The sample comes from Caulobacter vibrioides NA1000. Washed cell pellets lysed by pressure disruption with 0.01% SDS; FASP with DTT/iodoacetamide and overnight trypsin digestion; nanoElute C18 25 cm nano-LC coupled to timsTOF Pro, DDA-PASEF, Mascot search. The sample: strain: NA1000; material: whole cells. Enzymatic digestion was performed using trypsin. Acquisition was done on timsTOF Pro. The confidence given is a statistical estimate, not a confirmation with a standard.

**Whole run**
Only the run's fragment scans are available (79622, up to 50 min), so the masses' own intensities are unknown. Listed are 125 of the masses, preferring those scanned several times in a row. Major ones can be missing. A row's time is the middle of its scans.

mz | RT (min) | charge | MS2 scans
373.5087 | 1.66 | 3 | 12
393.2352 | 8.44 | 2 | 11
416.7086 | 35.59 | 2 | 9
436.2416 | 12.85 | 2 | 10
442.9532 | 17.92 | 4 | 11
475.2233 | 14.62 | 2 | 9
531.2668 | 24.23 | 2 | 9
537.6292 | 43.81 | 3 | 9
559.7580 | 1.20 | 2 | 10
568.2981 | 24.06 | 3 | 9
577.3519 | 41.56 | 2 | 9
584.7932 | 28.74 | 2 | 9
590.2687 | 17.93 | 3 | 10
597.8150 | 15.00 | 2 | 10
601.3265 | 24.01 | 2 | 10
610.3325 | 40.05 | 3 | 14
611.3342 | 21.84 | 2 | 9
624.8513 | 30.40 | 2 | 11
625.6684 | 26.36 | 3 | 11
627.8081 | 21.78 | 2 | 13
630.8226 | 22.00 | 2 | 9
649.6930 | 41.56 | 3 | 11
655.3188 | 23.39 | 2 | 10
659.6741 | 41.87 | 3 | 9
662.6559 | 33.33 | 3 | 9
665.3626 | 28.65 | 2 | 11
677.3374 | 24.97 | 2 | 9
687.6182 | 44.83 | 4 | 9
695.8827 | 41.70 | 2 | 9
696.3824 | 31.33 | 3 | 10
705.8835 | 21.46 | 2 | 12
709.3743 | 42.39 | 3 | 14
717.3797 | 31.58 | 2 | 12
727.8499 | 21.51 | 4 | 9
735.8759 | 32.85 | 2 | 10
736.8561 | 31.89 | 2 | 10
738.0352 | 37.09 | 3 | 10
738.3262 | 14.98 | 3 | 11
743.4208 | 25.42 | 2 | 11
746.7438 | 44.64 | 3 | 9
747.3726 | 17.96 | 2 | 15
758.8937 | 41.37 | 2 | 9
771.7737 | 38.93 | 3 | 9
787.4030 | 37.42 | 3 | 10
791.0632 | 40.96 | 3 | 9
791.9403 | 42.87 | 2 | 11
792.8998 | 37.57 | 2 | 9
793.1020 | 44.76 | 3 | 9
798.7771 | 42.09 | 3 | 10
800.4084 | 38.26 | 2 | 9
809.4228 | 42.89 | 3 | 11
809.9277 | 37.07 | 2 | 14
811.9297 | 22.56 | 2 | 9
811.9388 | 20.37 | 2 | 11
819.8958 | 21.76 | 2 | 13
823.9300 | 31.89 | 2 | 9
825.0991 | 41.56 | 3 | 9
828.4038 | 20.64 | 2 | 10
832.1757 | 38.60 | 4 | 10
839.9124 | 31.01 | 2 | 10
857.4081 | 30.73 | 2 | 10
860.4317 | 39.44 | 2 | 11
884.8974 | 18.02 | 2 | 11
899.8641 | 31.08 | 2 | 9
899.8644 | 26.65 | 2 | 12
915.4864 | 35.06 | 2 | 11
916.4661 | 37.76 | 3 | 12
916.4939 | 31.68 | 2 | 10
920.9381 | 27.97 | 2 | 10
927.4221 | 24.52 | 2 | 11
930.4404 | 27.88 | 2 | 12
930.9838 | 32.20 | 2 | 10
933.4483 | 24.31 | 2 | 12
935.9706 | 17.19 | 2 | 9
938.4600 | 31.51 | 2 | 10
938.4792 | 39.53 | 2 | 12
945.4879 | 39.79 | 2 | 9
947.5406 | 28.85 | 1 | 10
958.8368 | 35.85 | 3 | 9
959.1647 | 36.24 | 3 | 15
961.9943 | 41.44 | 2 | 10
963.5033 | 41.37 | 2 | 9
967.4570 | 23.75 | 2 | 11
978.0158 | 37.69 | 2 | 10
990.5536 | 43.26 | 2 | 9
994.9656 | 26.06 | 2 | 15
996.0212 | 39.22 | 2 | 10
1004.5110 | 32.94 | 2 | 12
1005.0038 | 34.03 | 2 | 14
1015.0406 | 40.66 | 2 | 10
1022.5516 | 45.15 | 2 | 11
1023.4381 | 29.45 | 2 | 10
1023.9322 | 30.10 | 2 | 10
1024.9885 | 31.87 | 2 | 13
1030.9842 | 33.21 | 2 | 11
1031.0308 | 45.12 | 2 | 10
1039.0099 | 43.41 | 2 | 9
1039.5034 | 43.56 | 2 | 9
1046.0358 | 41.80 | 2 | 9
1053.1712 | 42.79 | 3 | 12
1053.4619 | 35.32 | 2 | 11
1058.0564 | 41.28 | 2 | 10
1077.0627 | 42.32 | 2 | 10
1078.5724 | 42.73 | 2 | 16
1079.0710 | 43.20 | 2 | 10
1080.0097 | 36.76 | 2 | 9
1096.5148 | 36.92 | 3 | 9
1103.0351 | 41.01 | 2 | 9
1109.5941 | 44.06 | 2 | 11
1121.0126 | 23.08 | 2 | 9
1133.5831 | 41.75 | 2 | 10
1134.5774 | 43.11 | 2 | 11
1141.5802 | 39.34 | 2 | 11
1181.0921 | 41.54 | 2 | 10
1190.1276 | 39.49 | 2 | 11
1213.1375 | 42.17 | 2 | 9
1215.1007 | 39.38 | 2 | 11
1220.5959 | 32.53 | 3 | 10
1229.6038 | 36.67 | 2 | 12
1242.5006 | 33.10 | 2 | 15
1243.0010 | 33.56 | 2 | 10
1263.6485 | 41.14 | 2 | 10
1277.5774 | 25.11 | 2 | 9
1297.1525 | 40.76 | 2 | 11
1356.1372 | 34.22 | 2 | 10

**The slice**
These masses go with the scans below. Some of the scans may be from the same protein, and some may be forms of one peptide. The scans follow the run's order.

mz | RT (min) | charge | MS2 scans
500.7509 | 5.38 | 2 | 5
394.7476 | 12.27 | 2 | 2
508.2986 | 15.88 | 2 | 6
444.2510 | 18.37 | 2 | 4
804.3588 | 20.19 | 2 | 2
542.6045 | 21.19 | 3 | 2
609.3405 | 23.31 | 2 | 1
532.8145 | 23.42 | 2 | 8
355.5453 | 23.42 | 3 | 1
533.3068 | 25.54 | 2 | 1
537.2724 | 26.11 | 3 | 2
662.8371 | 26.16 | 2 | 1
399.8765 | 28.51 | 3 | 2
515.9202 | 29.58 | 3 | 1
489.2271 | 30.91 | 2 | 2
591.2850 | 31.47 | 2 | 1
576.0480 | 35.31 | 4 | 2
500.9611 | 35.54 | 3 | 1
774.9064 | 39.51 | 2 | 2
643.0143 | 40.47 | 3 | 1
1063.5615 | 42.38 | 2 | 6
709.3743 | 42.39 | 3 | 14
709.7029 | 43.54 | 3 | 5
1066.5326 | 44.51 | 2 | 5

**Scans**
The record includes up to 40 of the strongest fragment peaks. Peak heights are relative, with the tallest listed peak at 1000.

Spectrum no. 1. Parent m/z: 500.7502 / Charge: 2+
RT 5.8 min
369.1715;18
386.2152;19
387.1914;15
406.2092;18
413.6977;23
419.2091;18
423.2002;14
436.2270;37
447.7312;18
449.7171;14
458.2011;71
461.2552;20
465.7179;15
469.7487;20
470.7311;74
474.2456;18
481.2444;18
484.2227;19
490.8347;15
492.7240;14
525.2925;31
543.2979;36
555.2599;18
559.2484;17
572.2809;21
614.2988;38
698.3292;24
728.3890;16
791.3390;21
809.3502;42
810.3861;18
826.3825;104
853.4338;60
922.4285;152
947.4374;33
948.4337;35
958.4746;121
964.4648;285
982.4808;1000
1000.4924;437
Peptide call: ERGDRPDR, 0.95
From: Small ribosomal subunit protein uS3 (rpsC, B8H4E0)
Peak assignments:
387.1914  y3
543.2979  y4
436.2270  y7^2
458.2011  b4
614.2988  b5
826.3825  b7
413.6977  b7^2
525.2925  y4-18
698.3292  y6-17
853.4338  y7-18
809.3502  b7-17
1000.4924  p

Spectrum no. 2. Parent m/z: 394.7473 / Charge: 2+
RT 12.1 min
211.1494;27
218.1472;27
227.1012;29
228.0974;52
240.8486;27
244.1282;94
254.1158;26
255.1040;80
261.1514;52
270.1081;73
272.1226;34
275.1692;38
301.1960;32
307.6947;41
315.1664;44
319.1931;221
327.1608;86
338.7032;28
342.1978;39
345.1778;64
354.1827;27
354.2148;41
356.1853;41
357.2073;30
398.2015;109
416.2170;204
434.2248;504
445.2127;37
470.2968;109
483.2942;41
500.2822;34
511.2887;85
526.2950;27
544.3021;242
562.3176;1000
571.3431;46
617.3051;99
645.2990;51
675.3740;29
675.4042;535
Peptide call: LLKDTAK, 0.99
From: Glycosyl transferase family protein (CCNA_00502, A0A0H3C700)
Peak assignments:
218.1472  y2
319.1931  y3
434.2248  y4
562.3176  y5
675.4042  y6
470.2968  b4
571.3431  b5
416.2170  y4-18
544.3021  y5-18
244.1282  KD internal
345.1778  KDT internal

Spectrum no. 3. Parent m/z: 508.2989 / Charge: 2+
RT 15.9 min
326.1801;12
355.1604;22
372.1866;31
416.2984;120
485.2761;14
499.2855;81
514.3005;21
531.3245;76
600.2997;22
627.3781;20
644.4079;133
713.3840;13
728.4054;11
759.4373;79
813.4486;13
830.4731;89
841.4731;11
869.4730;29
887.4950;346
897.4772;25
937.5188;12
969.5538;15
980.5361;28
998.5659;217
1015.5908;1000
Peptide call: KGADIDKLR, 0.99
From: Small ribosomal subunit protein uS3 (rpsC, B8H4E0)
Peak assignments:
416.2984  y3
531.3245  y4
644.4079  y5
759.4373  y6
830.4731  y7
887.4950  y8
372.1866  b4
485.2761  b5
600.2997  b6
841.4731  b8
514.3005  y4-17
627.3781  y5-17
813.4486  y7-17
355.1604  b4-17
1015.5908  p

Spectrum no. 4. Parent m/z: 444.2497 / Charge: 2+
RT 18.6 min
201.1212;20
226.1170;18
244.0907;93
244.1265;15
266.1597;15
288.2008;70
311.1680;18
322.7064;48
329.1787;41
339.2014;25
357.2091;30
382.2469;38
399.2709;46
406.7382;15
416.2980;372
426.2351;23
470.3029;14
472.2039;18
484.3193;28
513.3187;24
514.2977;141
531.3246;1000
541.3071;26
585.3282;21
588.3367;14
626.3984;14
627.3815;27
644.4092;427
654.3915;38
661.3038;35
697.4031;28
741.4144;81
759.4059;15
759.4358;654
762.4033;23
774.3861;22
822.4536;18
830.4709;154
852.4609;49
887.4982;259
Against scan 3, the neutral mass is about 128.10 Da lighter. Shared peaks include that scan's y3, y4, y5, y6 and y7. Moved by the same mass: scan 3's b4 to 244.0907 (b3 here), b6 to 472.2039 (b5 here).
Peptide call: GADIDKLR, 0.99
From: Small ribosomal subunit protein uS3 (rpsC, B8H4E0)
Peak assignments:
288.2008  y2
416.2980  y3
531.3246  y4
644.4092  y5
322.7064  y5^2
759.4358  y6
830.4709  y7
244.0907  b3
472.2039  b5
399.2709  y3-17
513.3187  y4-18
514.2977  y4-17
626.3984  y5-18
627.3815  y5-17
406.7382  y7-18^2
887.4982  p

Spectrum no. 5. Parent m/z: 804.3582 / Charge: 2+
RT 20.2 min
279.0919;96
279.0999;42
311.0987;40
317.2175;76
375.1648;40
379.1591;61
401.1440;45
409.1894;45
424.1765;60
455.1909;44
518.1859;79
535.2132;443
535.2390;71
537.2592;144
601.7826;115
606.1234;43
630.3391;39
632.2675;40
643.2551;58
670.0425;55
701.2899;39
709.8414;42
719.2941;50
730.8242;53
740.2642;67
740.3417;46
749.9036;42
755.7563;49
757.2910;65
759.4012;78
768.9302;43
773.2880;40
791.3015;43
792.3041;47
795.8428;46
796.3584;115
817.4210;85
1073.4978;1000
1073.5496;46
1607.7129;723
Peptide call: YDAGQPC[+57.0215]GEQANIGK, 0.90
From: Acyl-CoA dehydrogenase (CCNA_01167, A0A0H3C5S2)
Peak assignments:
317.2175  y3
759.4012  y7
1073.4978  y10
537.2592  y10^2
279.0999  b2
535.2132  b5
632.2675  b6
792.3041  b7
518.1859  b5-17
795.8428  p-17^2
1607.7129  p
643.2551  PC[+57.0215]GEQA internal

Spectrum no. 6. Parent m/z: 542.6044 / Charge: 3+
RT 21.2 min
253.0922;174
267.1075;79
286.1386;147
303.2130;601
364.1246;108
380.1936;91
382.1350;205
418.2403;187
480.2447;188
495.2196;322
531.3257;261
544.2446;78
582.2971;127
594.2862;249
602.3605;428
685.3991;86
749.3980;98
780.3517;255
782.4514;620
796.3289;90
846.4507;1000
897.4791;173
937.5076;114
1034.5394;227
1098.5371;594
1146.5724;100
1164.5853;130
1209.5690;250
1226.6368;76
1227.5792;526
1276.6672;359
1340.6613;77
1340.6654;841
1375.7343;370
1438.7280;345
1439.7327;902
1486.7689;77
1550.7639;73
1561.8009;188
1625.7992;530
Peptide call: GEVLEHDPM[+15.9949]ALDKR, 0.99
From: Small ribosomal subunit protein uS3 (rpsC, B8H4E0)
Peak assignments:
303.2130  y2
418.2403  y3
531.3257  y4
602.3605  y5
749.3980  y6
846.4507  y7
1098.5371  y9
1227.5792  y10
1340.6613  y11
1439.7327  y12
286.1386  b3
780.3517  b7
685.3991  y6-64
782.4514  y7-64
897.4791  y8-64
1034.5394  y9-64
1209.5690  y10-18
1276.6672  y11-64
1375.7343  y12-64
1550.7639  y13-18
1625.7992  p
253.0922  HD internal
267.1075  EH internal
364.1246  EHD-18 internal
380.1936  LEH internal
382.1350  EHD internal
495.2196  LEHD internal
544.2446  PM[+15.9949]ALD internal

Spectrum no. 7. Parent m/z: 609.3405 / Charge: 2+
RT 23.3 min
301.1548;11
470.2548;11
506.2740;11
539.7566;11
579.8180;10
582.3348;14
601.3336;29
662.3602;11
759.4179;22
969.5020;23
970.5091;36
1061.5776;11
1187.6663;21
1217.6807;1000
Peptide call: RGSPAIIQGYR, 0.60
From: Aerobic-type carbon monoxide dehydrogenase, large subunit CoxL (CCNA_00021, A0A0H3C4A2), if the peptide is right
Peak assignments:
1061.5776  y10
582.3348  b6
1217.6807  p

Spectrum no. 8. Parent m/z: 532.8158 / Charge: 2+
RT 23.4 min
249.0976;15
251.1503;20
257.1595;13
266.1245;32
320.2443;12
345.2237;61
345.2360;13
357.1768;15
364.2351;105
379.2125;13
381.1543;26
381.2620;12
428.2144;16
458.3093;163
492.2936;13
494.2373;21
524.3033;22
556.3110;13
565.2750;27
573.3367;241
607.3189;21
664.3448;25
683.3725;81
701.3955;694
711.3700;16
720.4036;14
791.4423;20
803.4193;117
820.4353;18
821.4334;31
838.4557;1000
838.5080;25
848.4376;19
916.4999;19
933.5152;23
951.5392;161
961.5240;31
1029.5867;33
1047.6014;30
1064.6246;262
Peptide call: LLHQDLAVR, 0.99
From: Small ribosomal subunit protein uS3 (rpsC, B8H4E0)
Peak assignments:
345.2237  y3
458.3093  y4
573.3367  y5
701.3955  y6
838.4557  y7
951.5392  y8
364.2351  b3
492.2936  b4
607.3189  b5
720.4036  b6
791.4423  b7
257.1595  y2-17
556.3110  y5-17
821.4334  y7-17
524.3033  p-17^2
1064.6246  p
251.1503  LH internal
266.1245  HQ internal
357.1768  QDL internal
379.2125  LHQ internal
381.1543  HQD internal
428.2144  QDLA internal
494.2373  LHQD internal

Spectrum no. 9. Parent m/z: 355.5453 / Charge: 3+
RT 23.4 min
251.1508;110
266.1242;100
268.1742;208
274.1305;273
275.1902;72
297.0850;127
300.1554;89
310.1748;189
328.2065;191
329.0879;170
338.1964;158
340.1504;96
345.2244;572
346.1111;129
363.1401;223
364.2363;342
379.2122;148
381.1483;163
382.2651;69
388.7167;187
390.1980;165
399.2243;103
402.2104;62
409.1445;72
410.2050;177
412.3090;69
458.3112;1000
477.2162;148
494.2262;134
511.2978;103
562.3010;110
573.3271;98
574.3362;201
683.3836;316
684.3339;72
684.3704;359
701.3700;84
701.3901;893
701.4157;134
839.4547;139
The same neutral mass as scan 8, in a different charge state and at about the same time. Shared peaks include that scan's b3, y3, y4, y5 and y6.
Peptide call: LLHQDLAVR, 0.99
From: Small ribosomal subunit protein uS3 (rpsC, B8H4E0)
Peak assignments:
345.2244  y3
458.3112  y4
573.3271  y5
701.3901  y6
364.2363  b3
683.3836  y6-18
684.3704  y6-17
251.1508  LH internal
266.1242  HQ internal
300.1554  DLA internal
399.2243  DLAV internal

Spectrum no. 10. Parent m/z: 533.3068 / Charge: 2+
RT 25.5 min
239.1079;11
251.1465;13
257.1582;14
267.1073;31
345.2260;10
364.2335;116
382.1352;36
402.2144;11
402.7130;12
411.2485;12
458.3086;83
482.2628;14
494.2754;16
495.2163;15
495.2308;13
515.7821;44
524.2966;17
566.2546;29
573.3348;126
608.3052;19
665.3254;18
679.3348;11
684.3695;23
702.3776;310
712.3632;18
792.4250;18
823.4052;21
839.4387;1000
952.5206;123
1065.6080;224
Compared with scan 8, this peptide measures about 0.98 Da heavier. Shared peaks include scan 8's b3, y3, y4 and y5. Moved by the same mass: scan 8's b5 to 608.3052, b7 to 792.4250, y6 to 702.3776, y7 to 839.4387, y8 to 952.5206.
Peptide call: LLHQ[+0.9840]DLAVR, 0.99
From: Small ribosomal subunit protein uS3 (rpsC, B8H4E0)
Peak assignments:
345.2260  y3
458.3086  y4
573.3348  y5
702.3776  y6
839.4387  y7
952.5206  y8
364.2335  b3
608.3052  b5
792.4250  b7
257.1582  y2-17
684.3695  y6-18
524.2966  p-18^2
1065.6080  p
267.1073  HQ[+0.9840] internal
382.1352  HQ[+0.9840]D internal
495.2163  LHQ[+0.9840]D internal

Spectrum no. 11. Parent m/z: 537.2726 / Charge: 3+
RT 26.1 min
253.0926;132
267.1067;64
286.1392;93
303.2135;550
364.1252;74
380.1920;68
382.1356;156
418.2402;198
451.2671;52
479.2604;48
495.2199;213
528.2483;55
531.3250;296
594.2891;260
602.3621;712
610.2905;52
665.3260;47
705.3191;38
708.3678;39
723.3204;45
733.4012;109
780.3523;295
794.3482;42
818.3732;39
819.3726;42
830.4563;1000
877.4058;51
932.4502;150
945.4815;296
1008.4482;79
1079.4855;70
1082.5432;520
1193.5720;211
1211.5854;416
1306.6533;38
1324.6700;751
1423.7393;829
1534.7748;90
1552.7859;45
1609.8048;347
Against scan 6, this peptide measures about 16.00 Da lighter. Recurring here: scan 6's b3, b7, y2, y3, y4 and y5. Moved by the same mass: scan 6's y6 to 733.4012, y7 to 830.4563, y9 to 1082.5432, y10 to 1211.5854, y11 to 1324.6700.
Peptide call: GEVLEHDPMALDKR, 0.99
From: Small ribosomal subunit protein uS3 (rpsC, B8H4E0)
Peak assignments:
303.2135  y2
418.2402  y3
531.3250  y4
602.3621  y5
733.4012  y6
830.4563  y7
945.4815  y8
1082.5432  y9
1211.5854  y10
1324.6700  y11
1423.7393  y12
1552.7859  y13
286.1392  b3
665.3260  b6
780.3523  b7
877.4058  b8
1008.4482  b9
1079.4855  b10
1193.5720  y10-18
1306.6533  y11-18
1534.7748  y13-18
1609.8048  p
253.0926  HD internal
267.1067  EH internal
364.1252  EHD-18 internal
380.1920  LEH internal
382.1356  EHD internal
479.2604  VLEH internal
495.2199  LEHD internal
528.2483  PMALD internal

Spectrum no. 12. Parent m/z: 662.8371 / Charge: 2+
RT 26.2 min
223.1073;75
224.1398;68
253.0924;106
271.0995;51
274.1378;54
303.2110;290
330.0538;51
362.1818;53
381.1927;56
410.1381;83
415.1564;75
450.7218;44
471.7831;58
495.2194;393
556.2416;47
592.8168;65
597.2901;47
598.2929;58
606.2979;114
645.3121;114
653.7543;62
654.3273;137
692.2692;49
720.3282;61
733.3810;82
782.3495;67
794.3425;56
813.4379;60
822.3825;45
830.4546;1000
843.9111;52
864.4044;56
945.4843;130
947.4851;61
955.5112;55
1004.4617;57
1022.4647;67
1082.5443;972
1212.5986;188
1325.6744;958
Against scan 11, the neutral mass is about 285.14 Da lighter. The peaks in common include scan 11's y2, y7, y8 and y9. Shifted by that mass: that scan's b7 to 495.2194 (b4 here), b10 to 794.3425 (b7 here).
Peptide call: LEHDPMALDKR, 0.99
From: Small ribosomal subunit protein uS3 (rpsC, B8H4E0)
Peak assignments:
303.2110  y2
830.4546  y7
945.4843  y8
1082.5443  y9
606.2979  y10^2
495.2194  b4
794.3425  b7
1022.4647  b9
813.4379  y7-17
597.2901  y10-18^2
362.1818  b3-18
1004.4617  b9-18
654.3273  p-17^2
253.0924  HD internal

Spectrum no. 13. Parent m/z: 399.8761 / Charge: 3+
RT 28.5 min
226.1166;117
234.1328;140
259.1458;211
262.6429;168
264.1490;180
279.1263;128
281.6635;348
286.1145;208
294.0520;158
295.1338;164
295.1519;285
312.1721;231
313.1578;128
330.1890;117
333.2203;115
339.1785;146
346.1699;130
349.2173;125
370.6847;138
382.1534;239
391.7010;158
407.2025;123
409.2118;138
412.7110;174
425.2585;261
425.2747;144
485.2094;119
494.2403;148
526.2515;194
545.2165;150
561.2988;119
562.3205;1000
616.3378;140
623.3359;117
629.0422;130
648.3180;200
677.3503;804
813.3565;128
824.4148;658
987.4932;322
Peptide call: LPYFDHIHR, 0.99
From: Glycosyl transferase family protein (CCNA_00502, A0A0H3C700)
Peak assignments:
312.1721  y2
425.2585  y3
562.3205  y4
281.6635  y4^2
677.3503  y5
339.1785  y5^2
824.4148  y6
412.7110  y6^2
987.4932  y7
494.2403  y7^2
295.1519  y2-17

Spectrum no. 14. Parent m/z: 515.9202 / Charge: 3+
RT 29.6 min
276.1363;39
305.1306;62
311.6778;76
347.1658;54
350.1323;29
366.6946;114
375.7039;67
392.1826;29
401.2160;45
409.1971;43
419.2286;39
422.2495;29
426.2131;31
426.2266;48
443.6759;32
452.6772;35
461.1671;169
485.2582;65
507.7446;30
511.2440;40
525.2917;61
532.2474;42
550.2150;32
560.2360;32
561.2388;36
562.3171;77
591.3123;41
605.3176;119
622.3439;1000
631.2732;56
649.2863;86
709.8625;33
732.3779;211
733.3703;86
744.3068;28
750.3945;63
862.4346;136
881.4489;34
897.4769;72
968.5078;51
Peptide call: EGYEVAFQPVNHR, 0.99
From: Glycosyl transferase family protein (CCNA_00502, A0A0H3C700)
Peak assignments:
426.2266  y3
525.2917  y4
622.3439  y5
311.6778  y5^2
750.3945  y6
375.7039  y6^2
897.4769  y7
968.5078  y8
350.1323  b3
649.2863  b6
409.1971  y3-17
605.3176  y5-17
733.3703  y6-17
461.1671  b4-18
560.2360  b5-18
631.2732  b6-18
276.1363  FQ internal
392.1826  YEV internal

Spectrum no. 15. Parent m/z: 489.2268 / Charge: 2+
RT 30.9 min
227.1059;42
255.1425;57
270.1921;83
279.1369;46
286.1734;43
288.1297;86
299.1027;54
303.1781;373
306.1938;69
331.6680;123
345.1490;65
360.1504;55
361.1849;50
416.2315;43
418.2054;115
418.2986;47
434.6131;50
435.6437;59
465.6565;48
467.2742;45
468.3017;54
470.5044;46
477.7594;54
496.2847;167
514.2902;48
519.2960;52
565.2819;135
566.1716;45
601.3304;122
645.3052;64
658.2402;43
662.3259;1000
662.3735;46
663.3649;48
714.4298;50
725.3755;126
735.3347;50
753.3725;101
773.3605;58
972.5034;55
Peptide call: WEPFDQR, 0.98
From: Aerobic-type carbon monoxide dehydrogenase, large subunit CoxL (CCNA_00021, A0A0H3C4A2)
Peak assignments:
303.1781  y2
418.2054  y3
662.3259  y5
331.6680  y5^2
645.3052  y5-17
773.3605  y6-18

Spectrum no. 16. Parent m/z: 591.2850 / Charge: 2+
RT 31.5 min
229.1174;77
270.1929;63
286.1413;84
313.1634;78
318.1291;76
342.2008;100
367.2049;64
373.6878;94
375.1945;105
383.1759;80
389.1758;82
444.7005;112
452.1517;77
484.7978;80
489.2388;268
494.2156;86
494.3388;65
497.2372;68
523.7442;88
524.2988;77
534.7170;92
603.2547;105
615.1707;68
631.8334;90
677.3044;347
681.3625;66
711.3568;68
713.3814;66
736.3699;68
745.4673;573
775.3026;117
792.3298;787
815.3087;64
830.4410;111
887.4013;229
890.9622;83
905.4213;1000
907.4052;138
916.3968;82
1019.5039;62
Peptide call: YILDGMNAER, 0.99
From: Acyl-CoA dehydrogenase (CCNA_01167, A0A0H3C5S2)
Peak assignments:
375.1945  y3
489.2388  y4
677.3044  y6
792.3298  y7
905.4213  y8
603.2547  y5-17
775.3026  y7-17
887.4013  y8-18
444.7005  y8-17^2
229.1174  LD internal
286.1413  LDG internal
342.2008  ILD internal

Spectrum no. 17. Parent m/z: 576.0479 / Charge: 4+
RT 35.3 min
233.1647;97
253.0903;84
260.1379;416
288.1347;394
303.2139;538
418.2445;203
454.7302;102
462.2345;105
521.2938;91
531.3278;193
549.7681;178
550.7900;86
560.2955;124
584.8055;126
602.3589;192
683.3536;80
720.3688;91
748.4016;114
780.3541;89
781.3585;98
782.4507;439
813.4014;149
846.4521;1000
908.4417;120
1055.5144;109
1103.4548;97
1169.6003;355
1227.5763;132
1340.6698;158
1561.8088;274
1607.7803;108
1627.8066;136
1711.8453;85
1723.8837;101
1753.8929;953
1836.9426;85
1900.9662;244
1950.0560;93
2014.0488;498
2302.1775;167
Relative to scan 6, this peptide measures about 675.37 Da heavier. Shared peaks include that scan's y2, y3, y4, y5, y7, y10 and y11.
Peptide call: TWIFKGEVLEHDPM[+15.9949]ALDKR, 0.99
From: Small ribosomal subunit protein uS3 (rpsC, B8H4E0)
Peak assignments:
303.2139  y2
418.2445  y3
531.3278  y4
602.3589  y5
846.4521  y7
549.7681  y9^2
1227.5763  y10
1340.6698  y11
720.3688  y12^2
813.4014  y14^2
1753.8929  y15
1900.9662  y16
2014.0488  y17
550.7900  y18^4
288.1347  b2
782.4507  y7-64
1561.8088  y14-64
1607.7803  y14-18
1950.0560  y17-64
1055.5144  b18-17^2
260.1379  a2
462.2345  FKGE internal

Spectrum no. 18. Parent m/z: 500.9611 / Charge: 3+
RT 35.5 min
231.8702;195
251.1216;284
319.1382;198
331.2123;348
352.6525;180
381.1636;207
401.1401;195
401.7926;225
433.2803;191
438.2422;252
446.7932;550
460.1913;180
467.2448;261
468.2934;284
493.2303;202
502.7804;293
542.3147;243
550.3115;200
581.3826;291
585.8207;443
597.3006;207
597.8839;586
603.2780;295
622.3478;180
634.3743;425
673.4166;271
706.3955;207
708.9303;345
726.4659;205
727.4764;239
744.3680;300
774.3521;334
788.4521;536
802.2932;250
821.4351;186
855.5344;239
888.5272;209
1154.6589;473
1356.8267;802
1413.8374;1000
Peptide call: SGYFRPIVLHALK, 0.99
From: Aerobic-type carbon monoxide dehydrogenase, large subunit CoxL (CCNA_00021, A0A0H3C4A2)
Peak assignments:
468.2934  y4
581.3826  y5
1356.8267  y11
1413.8374  y12
821.4351  b7
585.8207  b10^2
467.2448  YFR internal

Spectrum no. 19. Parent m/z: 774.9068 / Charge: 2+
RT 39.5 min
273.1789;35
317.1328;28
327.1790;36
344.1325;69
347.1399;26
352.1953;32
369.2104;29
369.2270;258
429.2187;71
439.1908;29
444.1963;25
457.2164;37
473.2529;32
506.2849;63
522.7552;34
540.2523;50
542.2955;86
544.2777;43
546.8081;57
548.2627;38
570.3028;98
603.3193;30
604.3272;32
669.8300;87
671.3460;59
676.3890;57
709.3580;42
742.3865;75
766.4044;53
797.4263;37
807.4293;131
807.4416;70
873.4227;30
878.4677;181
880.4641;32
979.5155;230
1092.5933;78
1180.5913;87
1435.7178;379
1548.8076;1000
Peptide call: LPDMLTAMVAHPPR, 0.99
From: Aerobic-type carbon monoxide dehydrogenase, large subunit CoxL (CCNA_00021, A0A0H3C4A2)
Peak assignments:
369.2270  y3
506.2849  y4
676.3890  y6
807.4293  y7
878.4677  y8
979.5155  y9
1092.5933  y10
546.8081  y10^2
669.8300  y12^2
1435.7178  y13
457.2164  b4
570.3028  b5
671.3460  b6
742.3865  b7
873.4227  b8
1180.5913  b11
352.1953  y3-17
603.3193  y11-18^2
709.3580  y13-18^2
429.2187  a4
766.4044  p-17^2
1548.8076  p

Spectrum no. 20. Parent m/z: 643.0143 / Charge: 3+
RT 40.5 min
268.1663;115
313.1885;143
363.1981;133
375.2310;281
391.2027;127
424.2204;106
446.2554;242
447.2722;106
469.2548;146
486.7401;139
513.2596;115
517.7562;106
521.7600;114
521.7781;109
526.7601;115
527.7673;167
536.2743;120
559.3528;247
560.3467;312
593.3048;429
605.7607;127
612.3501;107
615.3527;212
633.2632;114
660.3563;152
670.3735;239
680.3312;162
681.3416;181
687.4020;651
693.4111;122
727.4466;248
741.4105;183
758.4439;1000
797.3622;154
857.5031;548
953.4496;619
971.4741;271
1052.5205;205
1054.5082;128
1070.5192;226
Peptide call: GVAVHESFGSVVAQIAEVK, 0.99
From: Aerobic-type carbon monoxide dehydrogenase, large subunit CoxL (CCNA_00021, A0A0H3C4A2)
Peak assignments:
375.2310  y3
446.2554  y4
559.3528  y5
687.4020  y6
758.4439  y7
857.5031  y8
593.3048  b6
680.3312  b7
971.4741  b10
1070.5192  b11
670.3735  y6-17
741.4105  y7-17
615.3527  y12-18^2
953.4496  b10-18
1052.5205  b11-18
526.7601  b11-18^2
313.1885  AQI internal

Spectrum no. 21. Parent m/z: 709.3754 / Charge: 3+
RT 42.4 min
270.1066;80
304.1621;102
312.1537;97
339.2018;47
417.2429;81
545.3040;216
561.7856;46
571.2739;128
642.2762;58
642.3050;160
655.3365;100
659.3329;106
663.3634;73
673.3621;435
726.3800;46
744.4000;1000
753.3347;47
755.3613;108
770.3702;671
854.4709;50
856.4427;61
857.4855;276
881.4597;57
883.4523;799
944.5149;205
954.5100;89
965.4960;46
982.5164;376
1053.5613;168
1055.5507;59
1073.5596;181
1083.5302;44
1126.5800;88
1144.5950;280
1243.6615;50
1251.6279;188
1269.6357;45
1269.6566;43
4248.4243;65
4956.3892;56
Peptide call: KPETDAQLVAESIAQQLER, 0.99
From: Small ribosomal subunit protein uS3 (rpsC, B8H4E0)
Peak assignments:
304.1621  y2
417.2429  y3
545.3040  y4
673.3621  y5
744.4000  y6
857.4855  y7
944.5149  y8
1073.5596  y9
1144.5950  y10
1243.6615  y11
571.2739  b5
642.3050  b6
770.3702  b7
883.4523  b8
982.5164  b9
1053.5613  b10
1269.6357  b12
726.3800  y6-18
1055.5507  y9-18
1126.5800  y10-18
753.3347  b7-17
965.4960  b9-17
1251.6279  b12-18
642.2762  PETDAQ internal

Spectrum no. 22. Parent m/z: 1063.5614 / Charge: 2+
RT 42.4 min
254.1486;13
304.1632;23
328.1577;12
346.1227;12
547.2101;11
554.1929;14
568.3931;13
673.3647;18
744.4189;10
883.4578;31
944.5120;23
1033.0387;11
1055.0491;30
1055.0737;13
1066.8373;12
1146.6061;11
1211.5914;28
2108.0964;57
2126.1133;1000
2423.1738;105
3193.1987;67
Same neutral mass as scan 21, in a different charge state and at about the same time. Recurring here: scan 21's b8, y2, y5 and y8.
Peptide call: KPETDAQLVAESIAQQLER, 0.60
From: Small ribosomal subunit protein uS3 (rpsC, B8H4E0), if the peptide is right
Peak assignments:
304.1632  y2
673.3647  y5
944.5120  y8
883.4578  b8
1055.0491  p-17^2
2126.1133  p

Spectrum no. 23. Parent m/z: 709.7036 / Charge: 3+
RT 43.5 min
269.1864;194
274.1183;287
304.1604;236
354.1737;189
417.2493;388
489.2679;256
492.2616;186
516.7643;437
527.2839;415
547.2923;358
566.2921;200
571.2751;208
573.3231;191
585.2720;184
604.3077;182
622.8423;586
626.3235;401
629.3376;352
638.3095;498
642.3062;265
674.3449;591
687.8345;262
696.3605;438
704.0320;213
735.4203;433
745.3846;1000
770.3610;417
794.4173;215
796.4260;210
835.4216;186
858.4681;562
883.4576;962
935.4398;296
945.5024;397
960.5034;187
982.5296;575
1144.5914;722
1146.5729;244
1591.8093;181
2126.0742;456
Against scan 21, this peptide measures about 0.98 Da heavier. The peaks in common include scan 21's b5, b6, b7, b8, b9, y2 and y3. Moved by the same mass: scan 21's y5 to 674.3449, y6 to 745.3846, y7 to 858.4681, y8 to 945.5024.
Peptide call: KPETDAQLVAESIAQQ[+0.9840]LER, 0.55; alternatively KPETDAQLVAESIAQ[+0.9840]QLER, 0.45
From: Small ribosomal subunit protein uS3 (rpsC, B8H4E0)
Peak assignments for the leading candidate:
304.1604  y2
417.2493  y3
674.3449  y5
745.3846  y6
858.4681  y7
945.5024  y8
571.2751  b5
642.3062  b6
770.3610  b7
883.4576  b8
982.5296  b9
527.2839  b10^2
626.3235  b12-18^2
704.0320  p-17^3

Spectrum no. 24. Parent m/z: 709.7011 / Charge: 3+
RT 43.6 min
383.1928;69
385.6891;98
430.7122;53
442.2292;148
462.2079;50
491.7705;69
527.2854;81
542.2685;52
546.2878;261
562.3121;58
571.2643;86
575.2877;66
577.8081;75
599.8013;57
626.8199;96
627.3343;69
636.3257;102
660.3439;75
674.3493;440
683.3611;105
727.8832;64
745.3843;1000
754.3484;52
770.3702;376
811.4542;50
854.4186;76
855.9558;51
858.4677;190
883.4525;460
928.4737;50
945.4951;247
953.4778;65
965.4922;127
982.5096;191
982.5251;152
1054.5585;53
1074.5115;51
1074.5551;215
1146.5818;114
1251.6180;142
Compared with scan 21, the neutral mass is about 0.98 Da heavier. The peaks in common include scan 21's b5, b7, b8 and b9. Moved by the same mass: that scan's y4 to 546.2878, y5 to 674.3493, y6 to 745.3843, y7 to 858.4677, y8 to 945.4951.
Peptide call: KPETDAQLVAESIAQQ[+0.9840]LER, 0.90
From: Small ribosomal subunit protein uS3 (rpsC, B8H4E0)
Peak assignments:
546.2878  y4
674.3493  y5
745.3843  y6
858.4677  y7
945.4951  y8
1074.5551  y9
571.2643  b5
770.3702  b7
385.6891  b7^2
883.4525  b8
442.2292  b8^2
982.5251  b9
491.7705  b9^2
527.2854  b10^2
928.4737  y8-17
965.4922  b9-17
1251.6180  b12-18
683.3611  b13-17^2

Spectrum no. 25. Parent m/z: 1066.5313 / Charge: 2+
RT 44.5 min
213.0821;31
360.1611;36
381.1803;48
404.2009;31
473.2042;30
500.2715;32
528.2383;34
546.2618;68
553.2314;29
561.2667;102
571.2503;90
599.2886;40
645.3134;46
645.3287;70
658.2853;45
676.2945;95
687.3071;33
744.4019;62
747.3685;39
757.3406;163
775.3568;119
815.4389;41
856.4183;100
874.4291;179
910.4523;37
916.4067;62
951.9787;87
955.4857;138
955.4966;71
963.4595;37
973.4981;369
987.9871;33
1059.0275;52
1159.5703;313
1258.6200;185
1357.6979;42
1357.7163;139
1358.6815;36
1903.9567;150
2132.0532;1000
Peptide call: ASAPDFSVVVPVFDEGEAAPK, 0.90
From: Glycosyl transferase family protein (CCNA_00502, A0A0H3C700)
Peak assignments:
1159.5703  y11
1258.6200  y12
1357.6979  y13
951.9787  y18^2
676.2945  b7
775.3568  b8
874.4291  b9
973.4981  b10
571.2503  b6-18
658.2853  b7-18
757.3406  b8-18
856.4183  b9-18
955.4857  b10-18
747.3685  a8
2132.0532  p

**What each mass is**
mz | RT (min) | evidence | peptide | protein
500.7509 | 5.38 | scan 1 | ERGDRPDR | rpsC
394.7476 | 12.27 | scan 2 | LLKDTAK | Glycosyl transferase family protein (A0A0H3C700)
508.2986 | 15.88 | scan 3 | KGADIDKLR | rpsC
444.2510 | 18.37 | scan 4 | GADIDKLR | rpsC
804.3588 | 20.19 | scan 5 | YDAGQPC[+57.0215]GEQANIGK | Acyl-CoA dehydrogenase (A0A0H3C5S2)
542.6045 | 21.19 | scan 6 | GEVLEHDPM[+15.9949]ALDKR | rpsC
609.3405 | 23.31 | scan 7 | RGSPAIIQGYR (uncertain) | Aerobic-type carbon monoxide dehydrogenase, large subunit CoxL (A0A0H3C4A2), if the peptide is right
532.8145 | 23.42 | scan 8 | LLHQDLAVR | rpsC
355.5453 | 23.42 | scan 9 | LLHQDLAVR | rpsC
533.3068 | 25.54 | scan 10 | LLHQ[+0.9840]DLAVR | rpsC
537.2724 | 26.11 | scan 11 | GEVLEHDPMALDKR | rpsC
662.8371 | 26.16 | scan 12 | LEHDPMALDKR | rpsC
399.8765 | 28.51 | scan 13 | LPYFDHIHR | Glycosyl transferase family protein (A0A0H3C700)
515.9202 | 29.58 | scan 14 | EGYEVAFQPVNHR | Glycosyl transferase family protein (A0A0H3C700)
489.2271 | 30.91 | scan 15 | WEPFDQR | Aerobic-type carbon monoxide dehydrogenase, large subunit CoxL (A0A0H3C4A2)
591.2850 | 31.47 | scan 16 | YILDGMNAER | Acyl-CoA dehydrogenase (A0A0H3C5S2)
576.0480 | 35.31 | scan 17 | TWIFKGEVLEHDPM[+15.9949]ALDKR | rpsC
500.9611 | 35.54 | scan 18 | SGYFRPIVLHALK | Aerobic-type carbon monoxide dehydrogenase, large subunit CoxL (A0A0H3C4A2)
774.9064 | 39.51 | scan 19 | LPDMLTAMVAHPPR | Aerobic-type carbon monoxide dehydrogenase, large subunit CoxL (A0A0H3C4A2)
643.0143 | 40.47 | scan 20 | GVAVHESFGSVVAQIAEVK | Aerobic-type carbon monoxide dehydrogenase, large subunit CoxL (A0A0H3C4A2)
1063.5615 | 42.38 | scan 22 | KPETDAQLVAESIAQQLER (uncertain) | rpsC, if the peptide is right
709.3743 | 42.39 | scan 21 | KPETDAQLVAESIAQQLER | rpsC
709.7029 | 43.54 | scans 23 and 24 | KPETDAQLVAESIAQQ[+0.9840]LER | rpsC
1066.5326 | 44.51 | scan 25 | ASAPDFSVVVPVFDEGEAAPK | Glycosyl transferase family protein (A0A0H3C700)

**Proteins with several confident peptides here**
- Scans 1, 3, 4, 6, 8, 9, 10, 11, 12, 17, 21, 23 and 24: 8 peptides of Small ribosomal subunit protein uS3 (rpsC, B8H4E0). These scans cover residues 32-40, 80-88, 108-126, 200-218 and 233-240 of its 250 residues. Scan 22 may belong here too.
- Scans 2, 13, 14 and 25: 4 peptides of Glycosyl transferase family protein (CCNA_00502, A0A0H3C700). These scans cover residues 6-26, 152-158, 175-183 and 192-204 of its 245 residues.
- Scans 5 and 16: 2 peptides of Acyl-CoA dehydrogenase (CCNA_01167, A0A0H3C5S2). These scans cover residues 237-246 and 309-323 of its 387 residues.
- Scans 15, 18, 19 and 20: 4 peptides of Aerobic-type carbon monoxide dehydrogenase, large subunit CoxL (CCNA_00021, A0A0H3C4A2). These scans cover residues 227-240, 320-326, 446-458 and 592-610 of its 730 residues. Scan 7 may belong here too.